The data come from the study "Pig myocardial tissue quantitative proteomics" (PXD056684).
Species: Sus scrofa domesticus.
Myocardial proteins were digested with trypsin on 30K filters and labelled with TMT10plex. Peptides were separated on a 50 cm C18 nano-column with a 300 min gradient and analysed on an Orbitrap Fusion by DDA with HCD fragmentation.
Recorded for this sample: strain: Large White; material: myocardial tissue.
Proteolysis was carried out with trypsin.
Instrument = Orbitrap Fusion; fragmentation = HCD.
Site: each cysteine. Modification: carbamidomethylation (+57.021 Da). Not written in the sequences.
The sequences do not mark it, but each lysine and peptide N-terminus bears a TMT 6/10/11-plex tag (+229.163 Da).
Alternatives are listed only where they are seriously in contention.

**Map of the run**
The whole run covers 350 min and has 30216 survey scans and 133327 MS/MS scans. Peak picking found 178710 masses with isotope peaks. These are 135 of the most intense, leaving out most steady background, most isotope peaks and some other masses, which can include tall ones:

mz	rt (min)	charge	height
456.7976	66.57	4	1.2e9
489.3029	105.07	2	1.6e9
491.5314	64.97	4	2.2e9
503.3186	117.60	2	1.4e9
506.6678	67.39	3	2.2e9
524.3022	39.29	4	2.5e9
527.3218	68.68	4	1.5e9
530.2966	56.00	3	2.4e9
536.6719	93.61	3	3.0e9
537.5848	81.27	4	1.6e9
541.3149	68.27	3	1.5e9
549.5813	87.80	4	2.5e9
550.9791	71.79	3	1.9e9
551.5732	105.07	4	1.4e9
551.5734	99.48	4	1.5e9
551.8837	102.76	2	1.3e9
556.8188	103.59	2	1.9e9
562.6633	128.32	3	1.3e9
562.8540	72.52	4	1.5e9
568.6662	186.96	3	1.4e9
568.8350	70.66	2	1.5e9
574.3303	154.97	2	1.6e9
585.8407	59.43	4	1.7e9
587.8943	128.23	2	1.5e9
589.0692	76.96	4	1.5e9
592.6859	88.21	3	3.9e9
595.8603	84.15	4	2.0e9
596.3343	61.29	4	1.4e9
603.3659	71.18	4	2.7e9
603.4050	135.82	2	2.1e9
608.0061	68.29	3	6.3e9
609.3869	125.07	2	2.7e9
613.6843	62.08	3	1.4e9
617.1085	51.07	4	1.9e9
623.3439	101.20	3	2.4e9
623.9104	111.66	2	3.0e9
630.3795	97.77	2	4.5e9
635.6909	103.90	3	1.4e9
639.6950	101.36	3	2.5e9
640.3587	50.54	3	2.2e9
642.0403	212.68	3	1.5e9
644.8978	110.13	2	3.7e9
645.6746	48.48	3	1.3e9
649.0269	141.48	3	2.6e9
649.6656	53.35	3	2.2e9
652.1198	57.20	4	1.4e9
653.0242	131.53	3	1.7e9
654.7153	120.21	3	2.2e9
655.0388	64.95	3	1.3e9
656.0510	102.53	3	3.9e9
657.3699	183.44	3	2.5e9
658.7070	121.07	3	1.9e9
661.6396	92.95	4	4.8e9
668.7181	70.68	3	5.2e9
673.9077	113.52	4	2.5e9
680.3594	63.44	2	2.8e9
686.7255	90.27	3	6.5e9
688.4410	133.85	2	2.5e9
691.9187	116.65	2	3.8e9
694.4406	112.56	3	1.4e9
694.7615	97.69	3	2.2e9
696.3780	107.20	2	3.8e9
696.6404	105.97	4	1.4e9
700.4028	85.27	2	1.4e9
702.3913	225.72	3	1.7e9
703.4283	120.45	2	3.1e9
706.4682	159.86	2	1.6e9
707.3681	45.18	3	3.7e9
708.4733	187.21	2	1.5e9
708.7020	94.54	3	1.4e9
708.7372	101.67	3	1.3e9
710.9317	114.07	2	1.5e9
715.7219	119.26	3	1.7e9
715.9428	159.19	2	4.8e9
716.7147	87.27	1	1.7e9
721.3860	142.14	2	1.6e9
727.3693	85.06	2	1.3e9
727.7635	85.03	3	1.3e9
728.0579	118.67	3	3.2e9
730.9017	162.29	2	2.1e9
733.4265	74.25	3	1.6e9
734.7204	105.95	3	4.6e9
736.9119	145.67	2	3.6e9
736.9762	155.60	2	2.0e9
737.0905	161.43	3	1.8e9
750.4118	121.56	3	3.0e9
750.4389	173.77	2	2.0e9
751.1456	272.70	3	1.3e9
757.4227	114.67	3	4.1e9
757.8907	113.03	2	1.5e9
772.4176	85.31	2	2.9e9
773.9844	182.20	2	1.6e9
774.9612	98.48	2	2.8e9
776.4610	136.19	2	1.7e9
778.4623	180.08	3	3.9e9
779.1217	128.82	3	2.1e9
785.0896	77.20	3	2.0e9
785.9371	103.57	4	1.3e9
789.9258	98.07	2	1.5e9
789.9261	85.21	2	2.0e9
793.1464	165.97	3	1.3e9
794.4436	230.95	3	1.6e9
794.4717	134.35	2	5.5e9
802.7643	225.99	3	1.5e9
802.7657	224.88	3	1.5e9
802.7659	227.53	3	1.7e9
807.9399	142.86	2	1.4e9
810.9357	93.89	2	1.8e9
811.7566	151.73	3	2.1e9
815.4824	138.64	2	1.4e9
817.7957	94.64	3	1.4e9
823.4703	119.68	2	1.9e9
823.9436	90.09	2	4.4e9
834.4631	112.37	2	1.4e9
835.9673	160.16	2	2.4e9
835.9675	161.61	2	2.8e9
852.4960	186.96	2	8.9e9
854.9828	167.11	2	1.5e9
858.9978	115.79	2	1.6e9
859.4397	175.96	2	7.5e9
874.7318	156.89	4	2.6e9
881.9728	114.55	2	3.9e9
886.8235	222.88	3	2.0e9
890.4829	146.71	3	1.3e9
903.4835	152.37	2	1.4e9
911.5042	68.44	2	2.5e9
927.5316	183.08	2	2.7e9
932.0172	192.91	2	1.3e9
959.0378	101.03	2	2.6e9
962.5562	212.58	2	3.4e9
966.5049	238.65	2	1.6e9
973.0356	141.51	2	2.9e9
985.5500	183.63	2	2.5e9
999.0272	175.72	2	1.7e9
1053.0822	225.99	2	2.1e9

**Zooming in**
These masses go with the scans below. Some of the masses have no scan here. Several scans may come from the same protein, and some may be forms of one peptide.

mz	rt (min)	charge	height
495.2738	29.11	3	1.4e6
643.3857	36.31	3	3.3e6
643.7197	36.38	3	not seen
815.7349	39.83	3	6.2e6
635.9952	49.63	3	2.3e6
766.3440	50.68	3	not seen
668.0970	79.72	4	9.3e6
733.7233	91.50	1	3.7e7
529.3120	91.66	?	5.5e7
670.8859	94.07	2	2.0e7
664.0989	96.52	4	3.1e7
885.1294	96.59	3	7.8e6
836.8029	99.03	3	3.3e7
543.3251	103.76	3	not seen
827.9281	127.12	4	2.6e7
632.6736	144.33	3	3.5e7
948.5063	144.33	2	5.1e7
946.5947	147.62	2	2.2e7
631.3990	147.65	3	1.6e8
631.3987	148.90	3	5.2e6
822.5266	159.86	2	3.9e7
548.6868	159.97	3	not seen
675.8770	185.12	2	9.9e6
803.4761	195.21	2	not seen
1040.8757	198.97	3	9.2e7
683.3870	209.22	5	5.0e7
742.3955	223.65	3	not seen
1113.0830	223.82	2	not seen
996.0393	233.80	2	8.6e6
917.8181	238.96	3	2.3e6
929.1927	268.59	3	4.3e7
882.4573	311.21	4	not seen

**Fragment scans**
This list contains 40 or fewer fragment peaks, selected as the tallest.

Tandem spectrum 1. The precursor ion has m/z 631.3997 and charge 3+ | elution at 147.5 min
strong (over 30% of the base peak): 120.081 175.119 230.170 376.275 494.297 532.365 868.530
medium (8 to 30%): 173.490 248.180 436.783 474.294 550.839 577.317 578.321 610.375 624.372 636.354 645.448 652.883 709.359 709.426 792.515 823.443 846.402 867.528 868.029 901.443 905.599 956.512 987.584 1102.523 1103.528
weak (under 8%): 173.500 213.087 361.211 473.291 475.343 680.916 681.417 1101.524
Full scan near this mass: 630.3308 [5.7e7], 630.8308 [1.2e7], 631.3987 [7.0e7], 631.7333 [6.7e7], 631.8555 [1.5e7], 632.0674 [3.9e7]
Likeliest peptide: GLKDDLFLGVK, 99%
From: [histone H3]-lysine(4) N-trimethyltransferase (A0A8D0IWG3)
Peak identities:
m/z 120.08: immonium F
m/z 230.17: cleaved tag
m/z 376.28: y1
m/z 436.78: b4++
m/z 473.29: internal KD
m/z 475.34: y2
m/z 494.30: b5++
m/z 532.37: y3
m/z 550.84: b6++
m/z 624.37: b7++
m/z 645.45: y4
m/z 680.92: b8++
m/z 681.42: b8++ isotope
m/z 709.43: b9++
m/z 792.52: y5
m/z 905.60: y6
m/z 987.58: b5

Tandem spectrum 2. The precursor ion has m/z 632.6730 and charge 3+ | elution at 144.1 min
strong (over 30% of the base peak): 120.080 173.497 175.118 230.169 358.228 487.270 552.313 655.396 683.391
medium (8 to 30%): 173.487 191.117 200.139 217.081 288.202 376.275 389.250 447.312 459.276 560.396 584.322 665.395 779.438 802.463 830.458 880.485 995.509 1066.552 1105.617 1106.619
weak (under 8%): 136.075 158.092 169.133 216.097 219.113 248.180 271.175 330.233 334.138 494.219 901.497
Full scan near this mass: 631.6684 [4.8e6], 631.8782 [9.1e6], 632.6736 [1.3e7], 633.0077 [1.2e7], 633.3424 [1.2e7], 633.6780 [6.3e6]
Likeliest peptide: QEPVFADTNIYTLR, 99%
From: [histone H3]-lysine(4) N-trimethyltransferase (A0A8D0IWG3)
Peak identities:
m/z 120.08: immonium F
m/z 136.08: immonium Y
m/z 158.09: y1-NH3
m/z 175.12: y1
m/z 191.12: internal FA-CO
m/z 216.10: internal TN
m/z 217.08: internal DT
m/z 219.11: internal FA
m/z 230.17: cleaved tag
m/z 271.18: y2-NH3
m/z 288.20: y2
m/z 330.23: a1
m/z 334.14: internal FAD
m/z 358.23: b1
m/z 389.25: y3
m/z 459.28: a2
m/z 487.27: b2
m/z 552.31: y4
m/z 584.32: b3
m/z 655.40: a4
m/z 665.40: y5
m/z 683.39: b4
m/z 779.44: y6
m/z 802.46: a5
m/z 830.46: b5
m/z 880.49: y7
m/z 901.50: b6
m/z 995.51: y8
m/z 1066.55: y9

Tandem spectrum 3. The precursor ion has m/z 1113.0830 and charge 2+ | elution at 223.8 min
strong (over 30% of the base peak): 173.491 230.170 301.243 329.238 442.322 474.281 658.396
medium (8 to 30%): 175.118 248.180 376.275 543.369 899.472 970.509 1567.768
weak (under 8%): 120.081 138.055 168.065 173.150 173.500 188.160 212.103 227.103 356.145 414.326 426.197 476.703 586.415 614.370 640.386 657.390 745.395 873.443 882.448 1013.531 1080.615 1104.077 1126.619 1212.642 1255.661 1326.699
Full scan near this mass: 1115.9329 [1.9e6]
Likeliest peptide: VITDPEELEAPNVDWLR, 99%
From: D-2-hydroxyglutarate dehydrogenase, mitochondrial (D2HGDH, A0A8D0W726)
Peak identities:
m/z 175.12: y1
m/z 212.10: internal PN
m/z 227.10: internal PE
m/z 230.17: cleaved tag
m/z 301.24: a1
m/z 329.24: b1
m/z 356.15: internal PEE
m/z 414.33: a2
m/z 426.20: internal PNVD
m/z 442.32: b2
m/z 474.28: y3
m/z 543.37: b3
m/z 640.39: b4-H2O
m/z 658.40: b4
m/z 882.45: y7-NH3
m/z 899.47: y7
m/z 970.51: y8
m/z 1013.53: b7
m/z 1104.08: prec-H2O++
m/z 1126.62: b8
m/z 1212.64: y10
m/z 1255.66: b9
m/z 1326.70: b10
m/z 1567.77: y13

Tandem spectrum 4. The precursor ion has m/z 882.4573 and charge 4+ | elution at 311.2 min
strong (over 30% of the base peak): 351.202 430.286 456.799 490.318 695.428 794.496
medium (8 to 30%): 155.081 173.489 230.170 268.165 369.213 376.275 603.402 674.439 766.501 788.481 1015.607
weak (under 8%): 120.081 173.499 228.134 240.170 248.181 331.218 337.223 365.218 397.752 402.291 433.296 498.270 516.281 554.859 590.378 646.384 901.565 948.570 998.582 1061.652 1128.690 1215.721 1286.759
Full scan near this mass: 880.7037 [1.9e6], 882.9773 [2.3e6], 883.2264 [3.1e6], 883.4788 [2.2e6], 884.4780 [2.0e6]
Likeliest peptide: SLPAPVEEEVVVQ[Deamidated]VEREEM[Oxidation]EAEPTQVK, 25% or SLPAPVEEEVVVQVEREEM[Oxidation]EAEPTQVK at M+1, 15%
The extra dalton could be deamidation or an isotope peak.
From: A-kinase anchoring protein 12 (AKAP12, A0A8D0YFP4), if the peptide is right
Peak identities for the first candidate:
m/z 230.17: cleaved tag
m/z 268.17: internal APV
m/z 365.22: internal PAPV
m/z 376.28: y1
m/z 402.29: a2
m/z 430.29: b2
m/z 603.40: y3
m/z 695.43: b5
m/z 766.50: a6
m/z 794.50: b6

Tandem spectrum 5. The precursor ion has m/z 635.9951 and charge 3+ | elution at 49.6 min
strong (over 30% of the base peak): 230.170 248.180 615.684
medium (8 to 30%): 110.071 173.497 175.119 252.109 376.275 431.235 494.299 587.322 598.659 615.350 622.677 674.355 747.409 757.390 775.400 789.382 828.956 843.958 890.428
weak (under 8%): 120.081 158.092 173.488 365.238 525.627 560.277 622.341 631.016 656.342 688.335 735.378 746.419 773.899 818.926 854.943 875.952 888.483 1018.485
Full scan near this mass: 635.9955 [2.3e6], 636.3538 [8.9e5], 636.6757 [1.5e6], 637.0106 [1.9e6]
Likeliest peptide: ELDSTIQTTQEGQAR, 99%
From: A-kinase anchoring protein 12 (AKAP12, A0A8D0YFP4)
Peak identities:
m/z 158.09: y1-NH3
m/z 175.12: y1
m/z 230.17: cleaved tag
m/z 431.24: y4
m/z 560.28: y5
m/z 587.32: b3
m/z 656.34: b4-H2O
m/z 674.36: b4
m/z 688.34: y6
m/z 747.41: a5
m/z 757.39: b5-H2O
m/z 775.40: b5
m/z 789.38: y7
m/z 888.48: b6
m/z 890.43: y8
m/z 1018.49: y9

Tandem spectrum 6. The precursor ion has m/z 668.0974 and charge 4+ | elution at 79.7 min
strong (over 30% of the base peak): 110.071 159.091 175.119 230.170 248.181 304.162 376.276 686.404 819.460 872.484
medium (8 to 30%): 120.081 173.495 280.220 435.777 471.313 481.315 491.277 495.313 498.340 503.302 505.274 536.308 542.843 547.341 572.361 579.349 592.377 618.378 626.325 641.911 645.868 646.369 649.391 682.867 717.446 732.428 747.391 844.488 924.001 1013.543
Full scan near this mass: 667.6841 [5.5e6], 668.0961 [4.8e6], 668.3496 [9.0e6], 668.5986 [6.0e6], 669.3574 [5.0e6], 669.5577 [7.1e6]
Likeliest peptide: AGLTNWHAGNIEVGHSM[Oxidation]ICK, 99%
From: [histone H3]-lysine(4) N-trimethyltransferase (A0A8D0IWG3)
Peak identities:
m/z 110.07: immonium H
m/z 159.09: immonium W
m/z 230.17: cleaved tag
m/z 376.28: y1
m/z 471.31: b3
m/z 505.27: b7++
m/z 536.31: y2
m/z 572.36: b4
m/z 626.33: b10++
m/z 649.39: y3
m/z 682.87: b11++
m/z 686.40: b5
m/z 732.43: y4-CH4SO
m/z 747.39: b12++
m/z 819.46: y5-CH4SO
m/z 844.49: a6
m/z 872.48: b6
m/z 1013.54: y7-CH4SO

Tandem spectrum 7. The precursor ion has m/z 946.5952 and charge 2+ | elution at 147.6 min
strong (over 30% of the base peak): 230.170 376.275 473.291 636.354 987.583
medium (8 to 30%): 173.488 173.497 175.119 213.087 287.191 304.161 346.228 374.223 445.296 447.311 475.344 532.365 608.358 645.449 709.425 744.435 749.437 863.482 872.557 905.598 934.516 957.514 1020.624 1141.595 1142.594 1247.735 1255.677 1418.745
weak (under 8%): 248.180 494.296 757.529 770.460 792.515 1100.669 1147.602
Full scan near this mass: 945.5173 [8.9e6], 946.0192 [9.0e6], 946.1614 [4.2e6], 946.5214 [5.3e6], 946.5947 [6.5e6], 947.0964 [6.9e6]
The same neutral mass as scan 1, in a different charge state and at about the same time. Shared peaks include scan 1's b5++, b9++, y1, y2, y3, y4, y5 and y6.
Likeliest peptide: GLKDDLFLGVK, 99%
From: [histone H3]-lysine(4) N-trimethyltransferase (A0A8D0IWG3)
Peak identities:
m/z 230.17: cleaved tag
m/z 287.19: b1
m/z 376.28: y1
m/z 475.34: y2
m/z 494.30: b5++
m/z 532.37: y3
m/z 645.45: y4
m/z 709.43: b9++
m/z 757.53: b3
m/z 792.52: y5
m/z 872.56: b4
m/z 905.60: y6
m/z 987.58: b5
m/z 1020.62: y7
m/z 1100.67: b6
m/z 1247.74: b7
Further peaks fit a co-eluting peptide: GSVYIGGAPDVAALTGGR/2 at m/z 945.52, with y1 175.12, b2 374.22, b3 473.29, b4 636.35, y8 744.44, b5 749.44, b7 863.48, b8 934.52, y13 1141.60

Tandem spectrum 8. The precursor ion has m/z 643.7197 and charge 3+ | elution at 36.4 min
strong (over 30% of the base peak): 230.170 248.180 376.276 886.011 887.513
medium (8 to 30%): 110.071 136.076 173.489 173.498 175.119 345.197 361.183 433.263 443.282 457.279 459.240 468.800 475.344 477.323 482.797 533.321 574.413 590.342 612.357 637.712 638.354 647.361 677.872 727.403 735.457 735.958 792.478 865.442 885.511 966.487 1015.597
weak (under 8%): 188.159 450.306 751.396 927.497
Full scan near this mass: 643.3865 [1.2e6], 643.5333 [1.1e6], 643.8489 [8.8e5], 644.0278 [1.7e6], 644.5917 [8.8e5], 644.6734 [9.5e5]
Likeliest peptide: DNPKPSQEVVK at M+1, 99%
From: [histone H3]-lysine(4) N-trimethyltransferase (A0A8D0IWG3)
Peak identities:
m/z 230.17: cleaved tag
m/z 345.20: b1
m/z 376.28: y1
m/z 457.28: b4++
m/z 459.24: b2
m/z 475.34: y2
m/z 574.41: y3
m/z 637.71: prec-NH3+++
m/z 677.87: b8++
m/z 727.40: b9++
m/z 735.46: y9++
m/z 735.96: y9++ isotope
m/z 792.48: y10++
m/z 1015.60: y7

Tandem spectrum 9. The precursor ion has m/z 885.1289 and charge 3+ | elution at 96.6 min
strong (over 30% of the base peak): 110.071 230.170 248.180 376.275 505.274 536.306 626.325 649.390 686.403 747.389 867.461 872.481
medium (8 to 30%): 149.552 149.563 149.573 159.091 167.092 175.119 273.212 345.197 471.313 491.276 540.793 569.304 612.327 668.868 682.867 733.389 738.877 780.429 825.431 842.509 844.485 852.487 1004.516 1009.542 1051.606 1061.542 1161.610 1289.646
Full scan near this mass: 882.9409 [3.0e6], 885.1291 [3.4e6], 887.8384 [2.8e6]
Compared with scan 6, this peptide measures about 16.00 Da lighter. Shared peaks include that scan's b6, b7++, b10++, b11++, b12++, y1, y2 and y3.
Likeliest peptide: AGLTNWHAGNIEVGHSMICK, 99%
From: [histone H3]-lysine(4) N-trimethyltransferase (A0A8D0IWG3)
Peak identities:
m/z 110.07: immonium H
m/z 159.09: immonium W
m/z 230.17: cleaved tag
m/z 273.21: a1
m/z 376.28: y1
m/z 471.31: b3
m/z 505.27: b7++
m/z 536.31: y2
m/z 540.79: b8++
m/z 569.30: b9++
m/z 626.33: b10++
m/z 649.39: y3
m/z 682.87: b11++
m/z 686.40: b5
m/z 738.88: b12-NH3++
m/z 747.39: b12++
m/z 780.43: y4
m/z 825.43: b14++
m/z 844.49: a6
m/z 867.46: y5
m/z 872.48: b6
m/z 1004.52: y6
m/z 1009.54: b7
m/z 1061.54: y7
m/z 1289.65: y9

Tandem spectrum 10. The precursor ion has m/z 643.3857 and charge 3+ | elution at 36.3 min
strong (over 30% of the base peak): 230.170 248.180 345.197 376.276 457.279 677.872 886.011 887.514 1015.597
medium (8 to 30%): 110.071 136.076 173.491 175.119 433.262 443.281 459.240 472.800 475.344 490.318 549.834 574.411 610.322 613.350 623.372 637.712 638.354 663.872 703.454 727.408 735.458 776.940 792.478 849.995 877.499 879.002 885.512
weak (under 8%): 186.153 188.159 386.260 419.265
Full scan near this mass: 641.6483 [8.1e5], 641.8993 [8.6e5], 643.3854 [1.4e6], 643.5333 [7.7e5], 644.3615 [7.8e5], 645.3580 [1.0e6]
Likeliest peptide: DNPKPSQEVVK, 99%
From: [histone H3]-lysine(4) N-trimethyltransferase (A0A8D0IWG3)
Peak identities:
m/z 230.17: cleaved tag
m/z 345.20: b1
m/z 376.28: y1
m/z 457.28: b4++
m/z 459.24: b2
m/z 475.34: y2
m/z 574.41: y3
m/z 613.35: b7++
m/z 637.71: prec-NH3+++
m/z 677.87: b8++
m/z 703.45: y4
m/z 727.41: b9++
m/z 735.46: y9++
m/z 776.94: b10++
m/z 792.48: y10++
m/z 1015.60: y7

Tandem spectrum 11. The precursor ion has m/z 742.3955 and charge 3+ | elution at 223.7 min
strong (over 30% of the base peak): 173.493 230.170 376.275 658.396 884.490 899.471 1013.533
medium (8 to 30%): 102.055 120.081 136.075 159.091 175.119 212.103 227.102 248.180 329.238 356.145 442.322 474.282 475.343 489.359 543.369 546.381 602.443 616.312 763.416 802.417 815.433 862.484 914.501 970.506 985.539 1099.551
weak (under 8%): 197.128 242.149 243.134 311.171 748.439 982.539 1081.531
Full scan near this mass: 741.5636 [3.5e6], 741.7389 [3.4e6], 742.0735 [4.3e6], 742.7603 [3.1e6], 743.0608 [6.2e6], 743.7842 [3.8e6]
Same neutral mass as scan 3, at another charge and at about the same time. The peaks in common include scan 3's b2, b3, b4, b7, y1, y3, y7 and y8.
Likeliest peptide: VITDPEELEAPNVDWLR, 99%
From: D-2-hydroxyglutarate dehydrogenase, mitochondrial (D2HGDH, A0A8D0W726)
Peak identities:
m/z 102.06: immonium E
m/z 159.09: immonium W
m/z 175.12: y1
m/z 212.10: internal PN
m/z 227.10: internal PE
m/z 230.17: cleaved tag
m/z 243.13: internal EL
m/z 311.17: internal PNV
m/z 329.24: b1
m/z 356.15: internal PEE
m/z 442.32: b2
m/z 474.28: y3
m/z 543.37: b3
m/z 658.40: b4
m/z 802.42: y6
m/z 884.49: b6
m/z 899.47: y7
m/z 970.51: y8
m/z 985.54: a7
m/z 1013.53: b7
m/z 1081.53: y9-H2O
m/z 1099.55: y9

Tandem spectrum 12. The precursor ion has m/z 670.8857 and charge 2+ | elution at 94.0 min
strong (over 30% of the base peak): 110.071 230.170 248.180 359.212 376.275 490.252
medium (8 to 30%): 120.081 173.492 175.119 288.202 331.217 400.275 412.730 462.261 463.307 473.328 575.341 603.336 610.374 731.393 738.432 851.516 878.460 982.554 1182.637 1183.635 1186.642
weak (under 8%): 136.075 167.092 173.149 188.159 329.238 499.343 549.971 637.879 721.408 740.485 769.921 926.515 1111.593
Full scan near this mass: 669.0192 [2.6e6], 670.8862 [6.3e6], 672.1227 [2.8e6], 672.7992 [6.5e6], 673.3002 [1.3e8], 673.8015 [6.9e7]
Likeliest peptide: EMIQFSK, 99%
From: [histone H3]-lysine(4) N-trimethyltransferase (A0A8D0IWG3)
Peak identities:
m/z 120.08: immonium F
m/z 230.17: cleaved tag
m/z 331.22: a1
m/z 359.21: b1
m/z 376.28: y1
m/z 462.26: a2
m/z 463.31: y2
m/z 490.25: b2
m/z 575.34: a3
m/z 603.34: b3
m/z 610.37: y3
m/z 721.41: y4-NH3
m/z 731.39: b4
m/z 738.43: y4
m/z 851.52: y5
m/z 878.46: b5
m/z 982.55: y6

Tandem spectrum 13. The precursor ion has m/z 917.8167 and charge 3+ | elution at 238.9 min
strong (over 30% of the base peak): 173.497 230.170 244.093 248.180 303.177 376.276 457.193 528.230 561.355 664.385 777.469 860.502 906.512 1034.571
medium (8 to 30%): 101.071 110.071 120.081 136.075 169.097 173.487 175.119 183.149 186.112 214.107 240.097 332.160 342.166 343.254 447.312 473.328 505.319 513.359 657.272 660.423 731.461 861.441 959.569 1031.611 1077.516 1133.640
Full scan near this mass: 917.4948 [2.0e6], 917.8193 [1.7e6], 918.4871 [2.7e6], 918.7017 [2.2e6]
Likeliest peptide: LSSFLEQVQGSGLVTDGTLATDQR, 90%
From: D-2-hydroxyglutarate dehydrogenase, mitochondrial (D2HGDH, A0A8D0W726)
Peak identities:
m/z 101.07: immonium Q
m/z 120.08: immonium F
m/z 175.12: y1
m/z 230.17: cleaved tag
m/z 303.18: y2
m/z 343.25: b1
m/z 664.39: b4
m/z 777.47: b5
m/z 861.44: y8
m/z 906.51: b6
m/z 1034.57: b7
m/z 1077.52: y10
m/z 1133.64: b8

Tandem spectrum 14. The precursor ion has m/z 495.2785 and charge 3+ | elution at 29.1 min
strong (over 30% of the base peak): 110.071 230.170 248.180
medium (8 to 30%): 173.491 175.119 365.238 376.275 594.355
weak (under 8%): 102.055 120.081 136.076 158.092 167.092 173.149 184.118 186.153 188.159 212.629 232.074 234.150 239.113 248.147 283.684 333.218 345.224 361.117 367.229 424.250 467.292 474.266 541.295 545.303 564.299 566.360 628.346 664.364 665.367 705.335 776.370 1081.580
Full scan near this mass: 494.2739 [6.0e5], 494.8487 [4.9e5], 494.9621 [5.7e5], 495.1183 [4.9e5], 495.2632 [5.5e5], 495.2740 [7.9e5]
Likeliest peptide: HGAVLACAEVAR at M+1, 90%
From: Tubulin-specific chaperone D (A0A481B9W3)
Peak identities:
m/z 102.06: immonium E
m/z 110.07: immonium H
m/z 158.09: y1-NH3
m/z 175.12: y1
m/z 184.12: b1++
m/z 212.63: b2++
m/z 230.17: cleaved tag
m/z 248.15: b3++
m/z 345.22: y3
m/z 361.12: internal CAE
m/z 367.23: b1
m/z 424.25: b2
m/z 467.29: a3
m/z 474.27: y4
m/z 545.30: y5
m/z 566.36: a4
m/z 594.36: b4
m/z 705.34: y6
m/z 776.37: y7

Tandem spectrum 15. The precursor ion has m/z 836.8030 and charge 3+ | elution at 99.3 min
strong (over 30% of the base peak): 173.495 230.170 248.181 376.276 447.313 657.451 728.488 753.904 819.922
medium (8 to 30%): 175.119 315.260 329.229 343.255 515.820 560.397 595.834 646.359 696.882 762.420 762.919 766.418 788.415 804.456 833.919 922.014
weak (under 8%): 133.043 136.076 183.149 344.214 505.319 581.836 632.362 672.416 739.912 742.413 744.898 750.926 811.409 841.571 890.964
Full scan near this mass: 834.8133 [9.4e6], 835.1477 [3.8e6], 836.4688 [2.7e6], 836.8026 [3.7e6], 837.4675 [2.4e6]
Likeliest peptide: GAGVRSPPDPPTDVLMQLAK at M+1, 25% or VVYLRCTGGEVGATSALAPK at M+1, 15%
The fragments do not clearly separate these candidates.
Peak identities for the first candidate:
m/z 230.17: cleaved tag
m/z 376.28: y1
m/z 447.31: y2
m/z 560.40: y3
m/z 788.42: b14++

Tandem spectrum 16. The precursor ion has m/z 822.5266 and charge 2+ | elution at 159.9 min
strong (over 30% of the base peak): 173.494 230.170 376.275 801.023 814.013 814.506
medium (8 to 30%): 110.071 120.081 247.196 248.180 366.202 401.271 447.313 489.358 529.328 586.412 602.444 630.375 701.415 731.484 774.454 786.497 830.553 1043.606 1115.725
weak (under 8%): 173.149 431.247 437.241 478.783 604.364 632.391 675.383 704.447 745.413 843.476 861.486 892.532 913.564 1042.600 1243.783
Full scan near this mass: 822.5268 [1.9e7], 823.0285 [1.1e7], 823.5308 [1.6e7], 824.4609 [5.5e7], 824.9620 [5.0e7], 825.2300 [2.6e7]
Likeliest peptide: LNMILVQ[Deamidated]ILK, 99%
From: Exportin-1 (XPO1, A0A218PI30)
Peak identities:
m/z 230.17: cleaved tag
m/z 376.28: y1
m/z 489.36: y2
m/z 602.44: y3
m/z 701.42: b4
m/z 731.48: y4
m/z 814.01: prec-NH3++
m/z 814.51: b5
m/z 830.55: y5
m/z 913.56: b6
m/z 1042.60: b7

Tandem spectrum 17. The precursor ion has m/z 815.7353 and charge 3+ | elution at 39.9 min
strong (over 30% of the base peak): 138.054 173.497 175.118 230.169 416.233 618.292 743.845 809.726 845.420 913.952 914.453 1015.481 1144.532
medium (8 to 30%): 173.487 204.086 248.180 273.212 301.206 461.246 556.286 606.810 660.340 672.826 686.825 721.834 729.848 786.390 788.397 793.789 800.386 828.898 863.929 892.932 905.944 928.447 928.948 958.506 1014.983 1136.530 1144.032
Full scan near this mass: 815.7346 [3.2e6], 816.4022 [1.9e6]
Likeliest peptide: unassigned

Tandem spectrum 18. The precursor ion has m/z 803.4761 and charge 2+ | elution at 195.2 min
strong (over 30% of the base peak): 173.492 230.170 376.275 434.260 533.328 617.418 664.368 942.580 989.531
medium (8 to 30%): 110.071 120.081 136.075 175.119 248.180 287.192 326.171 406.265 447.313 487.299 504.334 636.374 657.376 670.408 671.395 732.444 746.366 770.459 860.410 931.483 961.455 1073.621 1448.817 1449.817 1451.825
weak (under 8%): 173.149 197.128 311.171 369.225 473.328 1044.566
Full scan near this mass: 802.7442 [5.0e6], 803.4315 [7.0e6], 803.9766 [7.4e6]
Likeliest peptide: GFVMPLDLGAK, 99%
From: D-2-hydroxyglutarate dehydrogenase, mitochondrial (D2HGDH, A0A8D0W726)
Peak identities:
m/z 120.08: immonium F
m/z 230.17: cleaved tag
m/z 287.19: b1
m/z 326.17: internal PLD
m/z 376.28: y1
m/z 406.27: a2
m/z 434.26: b2
m/z 447.31: y2
m/z 504.33: y3
m/z 533.33: b3
m/z 617.42: y4
m/z 636.37: a4
m/z 664.37: b4
m/z 732.44: y5
m/z 942.58: y7
m/z 989.53: b7
m/z 1073.62: y8
Further peaks fit a co-eluting peptide: WNTDNTLGTEITVEDQLAR/3 at m/z 802.41, with y1 175.12, y4 487.30, b4 746.37, b5 860.41, y8 931.48, b6 961.46, y9 1044.57

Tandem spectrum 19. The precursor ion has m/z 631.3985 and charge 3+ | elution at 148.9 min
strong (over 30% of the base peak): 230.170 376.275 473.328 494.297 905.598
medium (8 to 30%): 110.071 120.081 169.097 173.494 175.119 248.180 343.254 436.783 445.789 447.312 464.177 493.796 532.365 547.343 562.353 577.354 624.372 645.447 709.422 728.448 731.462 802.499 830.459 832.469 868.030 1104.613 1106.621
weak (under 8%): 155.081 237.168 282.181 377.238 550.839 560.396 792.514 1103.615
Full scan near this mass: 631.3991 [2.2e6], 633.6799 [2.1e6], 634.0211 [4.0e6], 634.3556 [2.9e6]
Same neutral mass as scan 7, in a different charge state. Shared peaks include scan 7's b5++, b9++, y1, y3, y4, y5 and y6.
Likeliest peptide: GLKDDLFLGVK, 98%
From: [histone H3]-lysine(4) N-trimethyltransferase (A0A8D0IWG3)
Peak identities:
m/z 120.08: immonium F
m/z 230.17: cleaved tag
m/z 376.28: y1
m/z 436.78: b4++
m/z 494.30: b5++
m/z 532.37: y3
m/z 550.84: b6++
m/z 624.37: b7++
m/z 645.45: y4
m/z 709.42: b9++
m/z 792.51: y5
m/z 905.60: y6

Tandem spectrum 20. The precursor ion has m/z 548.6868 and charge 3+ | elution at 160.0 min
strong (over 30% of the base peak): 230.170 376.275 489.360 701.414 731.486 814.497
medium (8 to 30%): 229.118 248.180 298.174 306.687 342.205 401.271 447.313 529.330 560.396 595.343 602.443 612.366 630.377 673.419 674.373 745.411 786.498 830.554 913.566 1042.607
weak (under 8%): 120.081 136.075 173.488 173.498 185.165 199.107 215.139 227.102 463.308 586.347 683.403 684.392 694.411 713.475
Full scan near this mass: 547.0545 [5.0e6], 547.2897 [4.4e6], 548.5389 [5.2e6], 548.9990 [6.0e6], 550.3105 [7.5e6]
Same neutral mass as scan 16, at another charge and at about the same time. The peaks in common include that scan's b5, b6, b7, y1, y2, y3, y4 and y5.
Likeliest peptide: LNMILVQ[Deamidated]ILK, 99%
From: Exportin-1 (XPO1, A0A218PI30)
Peak identities:
m/z 229.12: internal VQ[Deamidated]
m/z 230.17: cleaved tag
m/z 342.21: internal LVQ[Deamidated]
m/z 376.28: y1
m/z 489.36: y2
m/z 602.44: y3
m/z 684.39: b4-NH3
m/z 713.48: y4-H2O
m/z 731.49: y4
m/z 814.50: b5
m/z 830.55: y5
m/z 913.57: b6
m/z 1042.61: b7

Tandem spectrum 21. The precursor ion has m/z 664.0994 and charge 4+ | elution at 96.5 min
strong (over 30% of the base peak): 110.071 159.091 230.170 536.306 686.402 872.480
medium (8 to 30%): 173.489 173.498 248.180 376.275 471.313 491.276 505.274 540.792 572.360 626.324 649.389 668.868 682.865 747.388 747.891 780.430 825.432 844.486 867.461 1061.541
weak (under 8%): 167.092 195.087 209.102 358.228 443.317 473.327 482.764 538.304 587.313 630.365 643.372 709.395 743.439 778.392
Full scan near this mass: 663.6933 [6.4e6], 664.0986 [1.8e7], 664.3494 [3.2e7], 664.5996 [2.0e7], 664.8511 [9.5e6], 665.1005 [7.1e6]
Same neutral mass as scan 9, in a different charge state and at about the same time. Recurring here: scan 9's b12++, b14++, y1, y2, y3, y4, y5 and y7.
Likeliest peptide: AGLTNWHAGNIEVGHSMICK, 99%
From: [histone H3]-lysine(4) N-trimethyltransferase (A0A8D0IWG3)
Peak identities:
m/z 110.07: immonium H
m/z 159.09: immonium W
m/z 167.09: internal GH-CO
m/z 195.09: internal GH
m/z 209.10: internal HA
m/z 230.17: cleaved tag
m/z 358.23: b2
m/z 376.28: y1
m/z 443.32: a3
m/z 471.31: b3
m/z 505.27: b7++
m/z 536.31: y2
m/z 540.79: b8++
m/z 572.36: b4
m/z 626.32: b10++
m/z 649.39: y3
m/z 682.87: b11++
m/z 686.40: b5
m/z 747.39: b12++
m/z 747.89: b12++ isotope
m/z 778.39: y12-H2O++
m/z 780.43: y4
m/z 825.43: b14++
m/z 844.49: a6
m/z 867.46: y5
m/z 872.48: b6
m/z 1061.54: y7

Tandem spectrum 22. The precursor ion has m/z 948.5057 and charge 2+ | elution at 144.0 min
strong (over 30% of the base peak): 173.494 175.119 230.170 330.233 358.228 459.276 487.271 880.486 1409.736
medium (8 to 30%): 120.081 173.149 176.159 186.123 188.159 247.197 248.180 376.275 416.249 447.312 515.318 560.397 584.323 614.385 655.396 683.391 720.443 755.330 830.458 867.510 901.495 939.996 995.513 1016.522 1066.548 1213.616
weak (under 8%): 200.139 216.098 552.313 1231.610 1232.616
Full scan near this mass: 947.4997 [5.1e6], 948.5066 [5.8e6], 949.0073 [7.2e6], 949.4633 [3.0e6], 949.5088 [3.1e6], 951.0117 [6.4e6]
Same neutral mass as scan 2, at another charge and at about the same time. The peaks in common include that scan's b4, b5, b6, y1, y4, y7, y8 and y9.
Likeliest peptide: QEPVFADTNIYTLR, 99%
From: [histone H3]-lysine(4) N-trimethyltransferase (A0A8D0IWG3)
Peak identities:
m/z 120.08: immonium F
m/z 175.12: y1
m/z 216.10: internal TN
m/z 230.17: cleaved tag
m/z 330.23: a1
m/z 358.23: b1
m/z 459.28: a2
m/z 487.27: b2
m/z 552.31: y4
m/z 584.32: b3
m/z 655.40: a4
m/z 683.39: b4
m/z 830.46: b5
m/z 880.49: y7
m/z 901.50: b6
m/z 940.00: prec-NH3++
m/z 995.51: y8
m/z 1016.52: b7
m/z 1066.55: y9
m/z 1213.62: y10
m/z 1231.61: b9
m/z 1232.62: b9 isotope
m/z 1409.74: y12

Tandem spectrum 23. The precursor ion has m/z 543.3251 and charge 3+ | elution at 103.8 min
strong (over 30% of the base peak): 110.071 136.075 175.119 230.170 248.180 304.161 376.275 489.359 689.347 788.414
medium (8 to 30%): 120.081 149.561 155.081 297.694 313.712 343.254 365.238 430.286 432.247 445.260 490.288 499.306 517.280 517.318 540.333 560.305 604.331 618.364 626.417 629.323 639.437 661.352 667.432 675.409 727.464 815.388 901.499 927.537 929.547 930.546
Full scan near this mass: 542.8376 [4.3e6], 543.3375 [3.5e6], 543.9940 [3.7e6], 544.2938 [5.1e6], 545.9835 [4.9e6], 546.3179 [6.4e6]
Likeliest peptide: MAQEVLTHLK, 99%
From: Exportin-1 (XPO1, A0A218PI30)
Peak identities:
m/z 110.07: immonium H
m/z 230.17: cleaved tag
m/z 313.71: y3++
m/z 376.28: y1
m/z 432.25: b2
m/z 489.36: y2
m/z 560.31: b3
m/z 626.42: y3
m/z 661.35: a4
m/z 689.35: b4
m/z 727.46: y4
m/z 788.41: b5
m/z 901.50: b6

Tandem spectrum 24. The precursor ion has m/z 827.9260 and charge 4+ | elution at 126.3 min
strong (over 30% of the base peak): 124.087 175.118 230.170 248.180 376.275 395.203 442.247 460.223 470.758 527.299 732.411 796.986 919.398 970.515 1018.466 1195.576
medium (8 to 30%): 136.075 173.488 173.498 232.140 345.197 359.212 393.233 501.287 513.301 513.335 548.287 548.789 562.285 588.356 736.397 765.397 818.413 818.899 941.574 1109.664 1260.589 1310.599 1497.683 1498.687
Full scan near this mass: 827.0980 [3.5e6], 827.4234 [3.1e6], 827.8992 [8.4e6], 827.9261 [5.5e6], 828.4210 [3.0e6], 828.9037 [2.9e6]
Likeliest peptide: EAALNNQPMQVM[Oxidation]AEPSNEPAPALFHK, 45% or EAALNNQPM[Oxidation]QVMAEPSNEPAPALFHK, 45%
The doubt is over which residue is modified.
From: [histone H3]-lysine(4) N-trimethyltransferase (A0A8D0IWG3)
Peak identities for the first candidate:
m/z 230.17: cleaved tag
m/z 359.21: b1
m/z 376.28: y1
m/z 501.29: b3
m/z 513.34: y2
m/z 941.57: y6
m/z 970.52: b7
m/z 1109.66: y8

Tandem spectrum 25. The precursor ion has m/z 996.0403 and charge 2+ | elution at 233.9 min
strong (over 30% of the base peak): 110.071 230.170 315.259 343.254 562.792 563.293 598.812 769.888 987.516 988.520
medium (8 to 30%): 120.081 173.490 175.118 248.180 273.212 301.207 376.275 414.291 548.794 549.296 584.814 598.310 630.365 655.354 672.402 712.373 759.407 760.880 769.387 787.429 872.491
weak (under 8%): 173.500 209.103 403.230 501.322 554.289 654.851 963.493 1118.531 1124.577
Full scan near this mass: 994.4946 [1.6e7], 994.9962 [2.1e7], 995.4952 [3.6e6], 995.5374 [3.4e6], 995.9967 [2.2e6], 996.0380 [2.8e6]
Likeliest peptide: LPFSVVSEDDLAALER at M+1, 85%
From: D-2-hydroxyglutarate dehydrogenase, mitochondrial (D2HGDH, A0A8D0W726)
Peak identities:
m/z 120.08: immonium F
m/z 175.12: y1
m/z 230.17: cleaved tag
m/z 315.26: a1
m/z 343.25: b1
m/z 672.40: y6
m/z 787.43: y7
m/z 1118.53: y10

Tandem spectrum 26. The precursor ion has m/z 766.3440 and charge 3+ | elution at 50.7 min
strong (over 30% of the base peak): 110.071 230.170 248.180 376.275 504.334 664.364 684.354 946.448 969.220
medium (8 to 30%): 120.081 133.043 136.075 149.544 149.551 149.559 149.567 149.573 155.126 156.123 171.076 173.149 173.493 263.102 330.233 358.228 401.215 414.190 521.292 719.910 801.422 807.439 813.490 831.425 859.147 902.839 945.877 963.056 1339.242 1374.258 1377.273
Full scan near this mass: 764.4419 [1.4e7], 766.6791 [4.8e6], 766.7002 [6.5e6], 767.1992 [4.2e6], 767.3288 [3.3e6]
Likeliest peptide: QYYFDCTCEHCQK, 99%
From: [histone H3]-lysine(4) N-trimethyltransferase (A0A8D0IWG3)
Peak identities:
m/z 110.07: immonium H
m/z 120.08: immonium F
m/z 133.04: immonium C(cam)
m/z 136.08: immonium Y
m/z 230.17: cleaved tag
m/z 263.10: internal FD
m/z 330.23: a1
m/z 358.23: b1
m/z 376.28: y1
m/z 401.22: y4++
m/z 504.33: y2
m/z 521.29: b2
m/z 664.36: y3
m/z 684.35: b3
m/z 801.42: y4
m/z 831.43: b4
m/z 946.45: b5

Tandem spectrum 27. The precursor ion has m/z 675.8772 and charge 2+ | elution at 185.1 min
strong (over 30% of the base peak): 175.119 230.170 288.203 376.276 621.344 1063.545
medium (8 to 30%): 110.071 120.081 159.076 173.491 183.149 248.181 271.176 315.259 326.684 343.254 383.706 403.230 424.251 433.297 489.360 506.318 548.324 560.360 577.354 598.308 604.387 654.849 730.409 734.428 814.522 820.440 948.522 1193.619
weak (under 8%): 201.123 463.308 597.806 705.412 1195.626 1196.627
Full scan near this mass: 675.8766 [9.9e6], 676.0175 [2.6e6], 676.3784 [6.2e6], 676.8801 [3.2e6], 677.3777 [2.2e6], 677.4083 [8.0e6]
Likeliest peptide: LYDLVDDLR, 99%
From: D-2-hydroxyglutarate dehydrogenase, mitochondrial (D2HGDH, A0A8D0W726)
Peak identities:
m/z 175.12: y1
m/z 230.17: cleaved tag
m/z 271.18: y2-NH3
m/z 288.20: y2
m/z 315.26: a1
m/z 343.25: b1
m/z 403.23: y3
m/z 506.32: b2
m/z 621.34: b3
m/z 730.41: y6
m/z 734.43: b4
m/z 948.52: b6
m/z 1063.55: b7

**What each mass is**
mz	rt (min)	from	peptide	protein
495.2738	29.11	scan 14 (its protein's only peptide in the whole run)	HGAVLACAEVAR at M+1	Tubulin-specific chaperone D (A0A481B9W3) (rests on one peptide)
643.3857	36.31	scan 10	DNPKPSQEVVK	[histone H3]-lysine(4) N-trimethyltransferase (A0A8D0IWG3)
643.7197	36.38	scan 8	DNPKPSQEVVK at M+1	[histone H3]-lysine(4) N-trimethyltransferase (A0A8D0IWG3)
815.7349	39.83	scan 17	unknown	-
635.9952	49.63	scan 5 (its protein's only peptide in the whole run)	ELDSTIQTTQEGQAR	AKAP12 (rests on one peptide)
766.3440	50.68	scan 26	QYYFDCTCEHCQK	[histone H3]-lysine(4) N-trimethyltransferase (A0A8D0IWG3)
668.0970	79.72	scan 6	AGLTNWHAGNIEVGHSM[Oxidation]ICK	[histone H3]-lysine(4) N-trimethyltransferase (A0A8D0IWG3)
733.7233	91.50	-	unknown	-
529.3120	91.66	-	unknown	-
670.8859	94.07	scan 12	EMIQFSK	[histone H3]-lysine(4) N-trimethyltransferase (A0A8D0IWG3)
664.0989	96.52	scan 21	AGLTNWHAGNIEVGHSMICK	[histone H3]-lysine(4) N-trimethyltransferase (A0A8D0IWG3)
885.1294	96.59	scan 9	AGLTNWHAGNIEVGHSMICK	[histone H3]-lysine(4) N-trimethyltransferase (A0A8D0IWG3)
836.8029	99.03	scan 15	GAGVRSPPDPPTDVLMQLAK at M+1 (only a guess)	-
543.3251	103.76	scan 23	MAQEVLTHLK	XPO1
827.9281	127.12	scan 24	EAALNNQPMQVM[Oxidation]AEPSNEPAPALFHK (site uncertain)	[histone H3]-lysine(4) N-trimethyltransferase (A0A8D0IWG3)
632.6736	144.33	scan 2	QEPVFADTNIYTLR	[histone H3]-lysine(4) N-trimethyltransferase (A0A8D0IWG3)
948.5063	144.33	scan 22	QEPVFADTNIYTLR	[histone H3]-lysine(4) N-trimethyltransferase (A0A8D0IWG3)
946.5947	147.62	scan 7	GLKDDLFLGVK	[histone H3]-lysine(4) N-trimethyltransferase (A0A8D0IWG3)
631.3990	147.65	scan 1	GLKDDLFLGVK	[histone H3]-lysine(4) N-trimethyltransferase (A0A8D0IWG3)
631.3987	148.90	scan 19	GLKDDLFLGVK	[histone H3]-lysine(4) N-trimethyltransferase (A0A8D0IWG3)
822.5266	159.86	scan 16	LNMILVQ[Deamidated]ILK	XPO1
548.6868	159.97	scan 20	LNMILVQ[Deamidated]ILK	XPO1
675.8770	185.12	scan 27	LYDLVDDLR	D2HGDH
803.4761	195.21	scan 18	GFVMPLDLGAK	D2HGDH
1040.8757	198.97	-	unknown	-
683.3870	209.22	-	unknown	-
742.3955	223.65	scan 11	VITDPEELEAPNVDWLR	D2HGDH
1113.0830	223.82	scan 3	VITDPEELEAPNVDWLR	D2HGDH
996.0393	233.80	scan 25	LPFSVVSEDDLAALER at M+1	D2HGDH
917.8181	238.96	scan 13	LSSFLEQVQGSGLVTDGTLATDQR	D2HGDH
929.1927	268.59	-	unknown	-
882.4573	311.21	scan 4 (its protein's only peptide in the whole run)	SLPAPVEEEVVVQ[Deamidated]VEREEM[Oxidation]EAEPTQVK (only a guess)	AKAP12, if the peptide is right (rests on one peptide)

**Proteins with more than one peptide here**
- Scans 1, 2, 6, 7, 8, 9, 10, 12, 19, 21, 22, 24 and 26: 7 peptides of [histone H3]-lysine(4) N-trimethyltransferase (A0A8D0IWG3). These scans cover residues 318-359, 388-401, 448-467 and 512-537 of its 539 residues.
- Scans 3, 11, 13, 18, 25 and 27: 5 peptides of D-2-hydroxyglutarate dehydrogenase, mitochondrial (D2HGDH, A0A8D0W726). These scans cover residues 125-140, 146-162, 253-263, 422-445 and 613-621 of its 723 residues.
- Scans 16, 20 and 23: 2 peptides of Exportin-1 (XPO1, A0A218PI30). These scans cover residues 45-54 and 130-139 of its 1071 residues.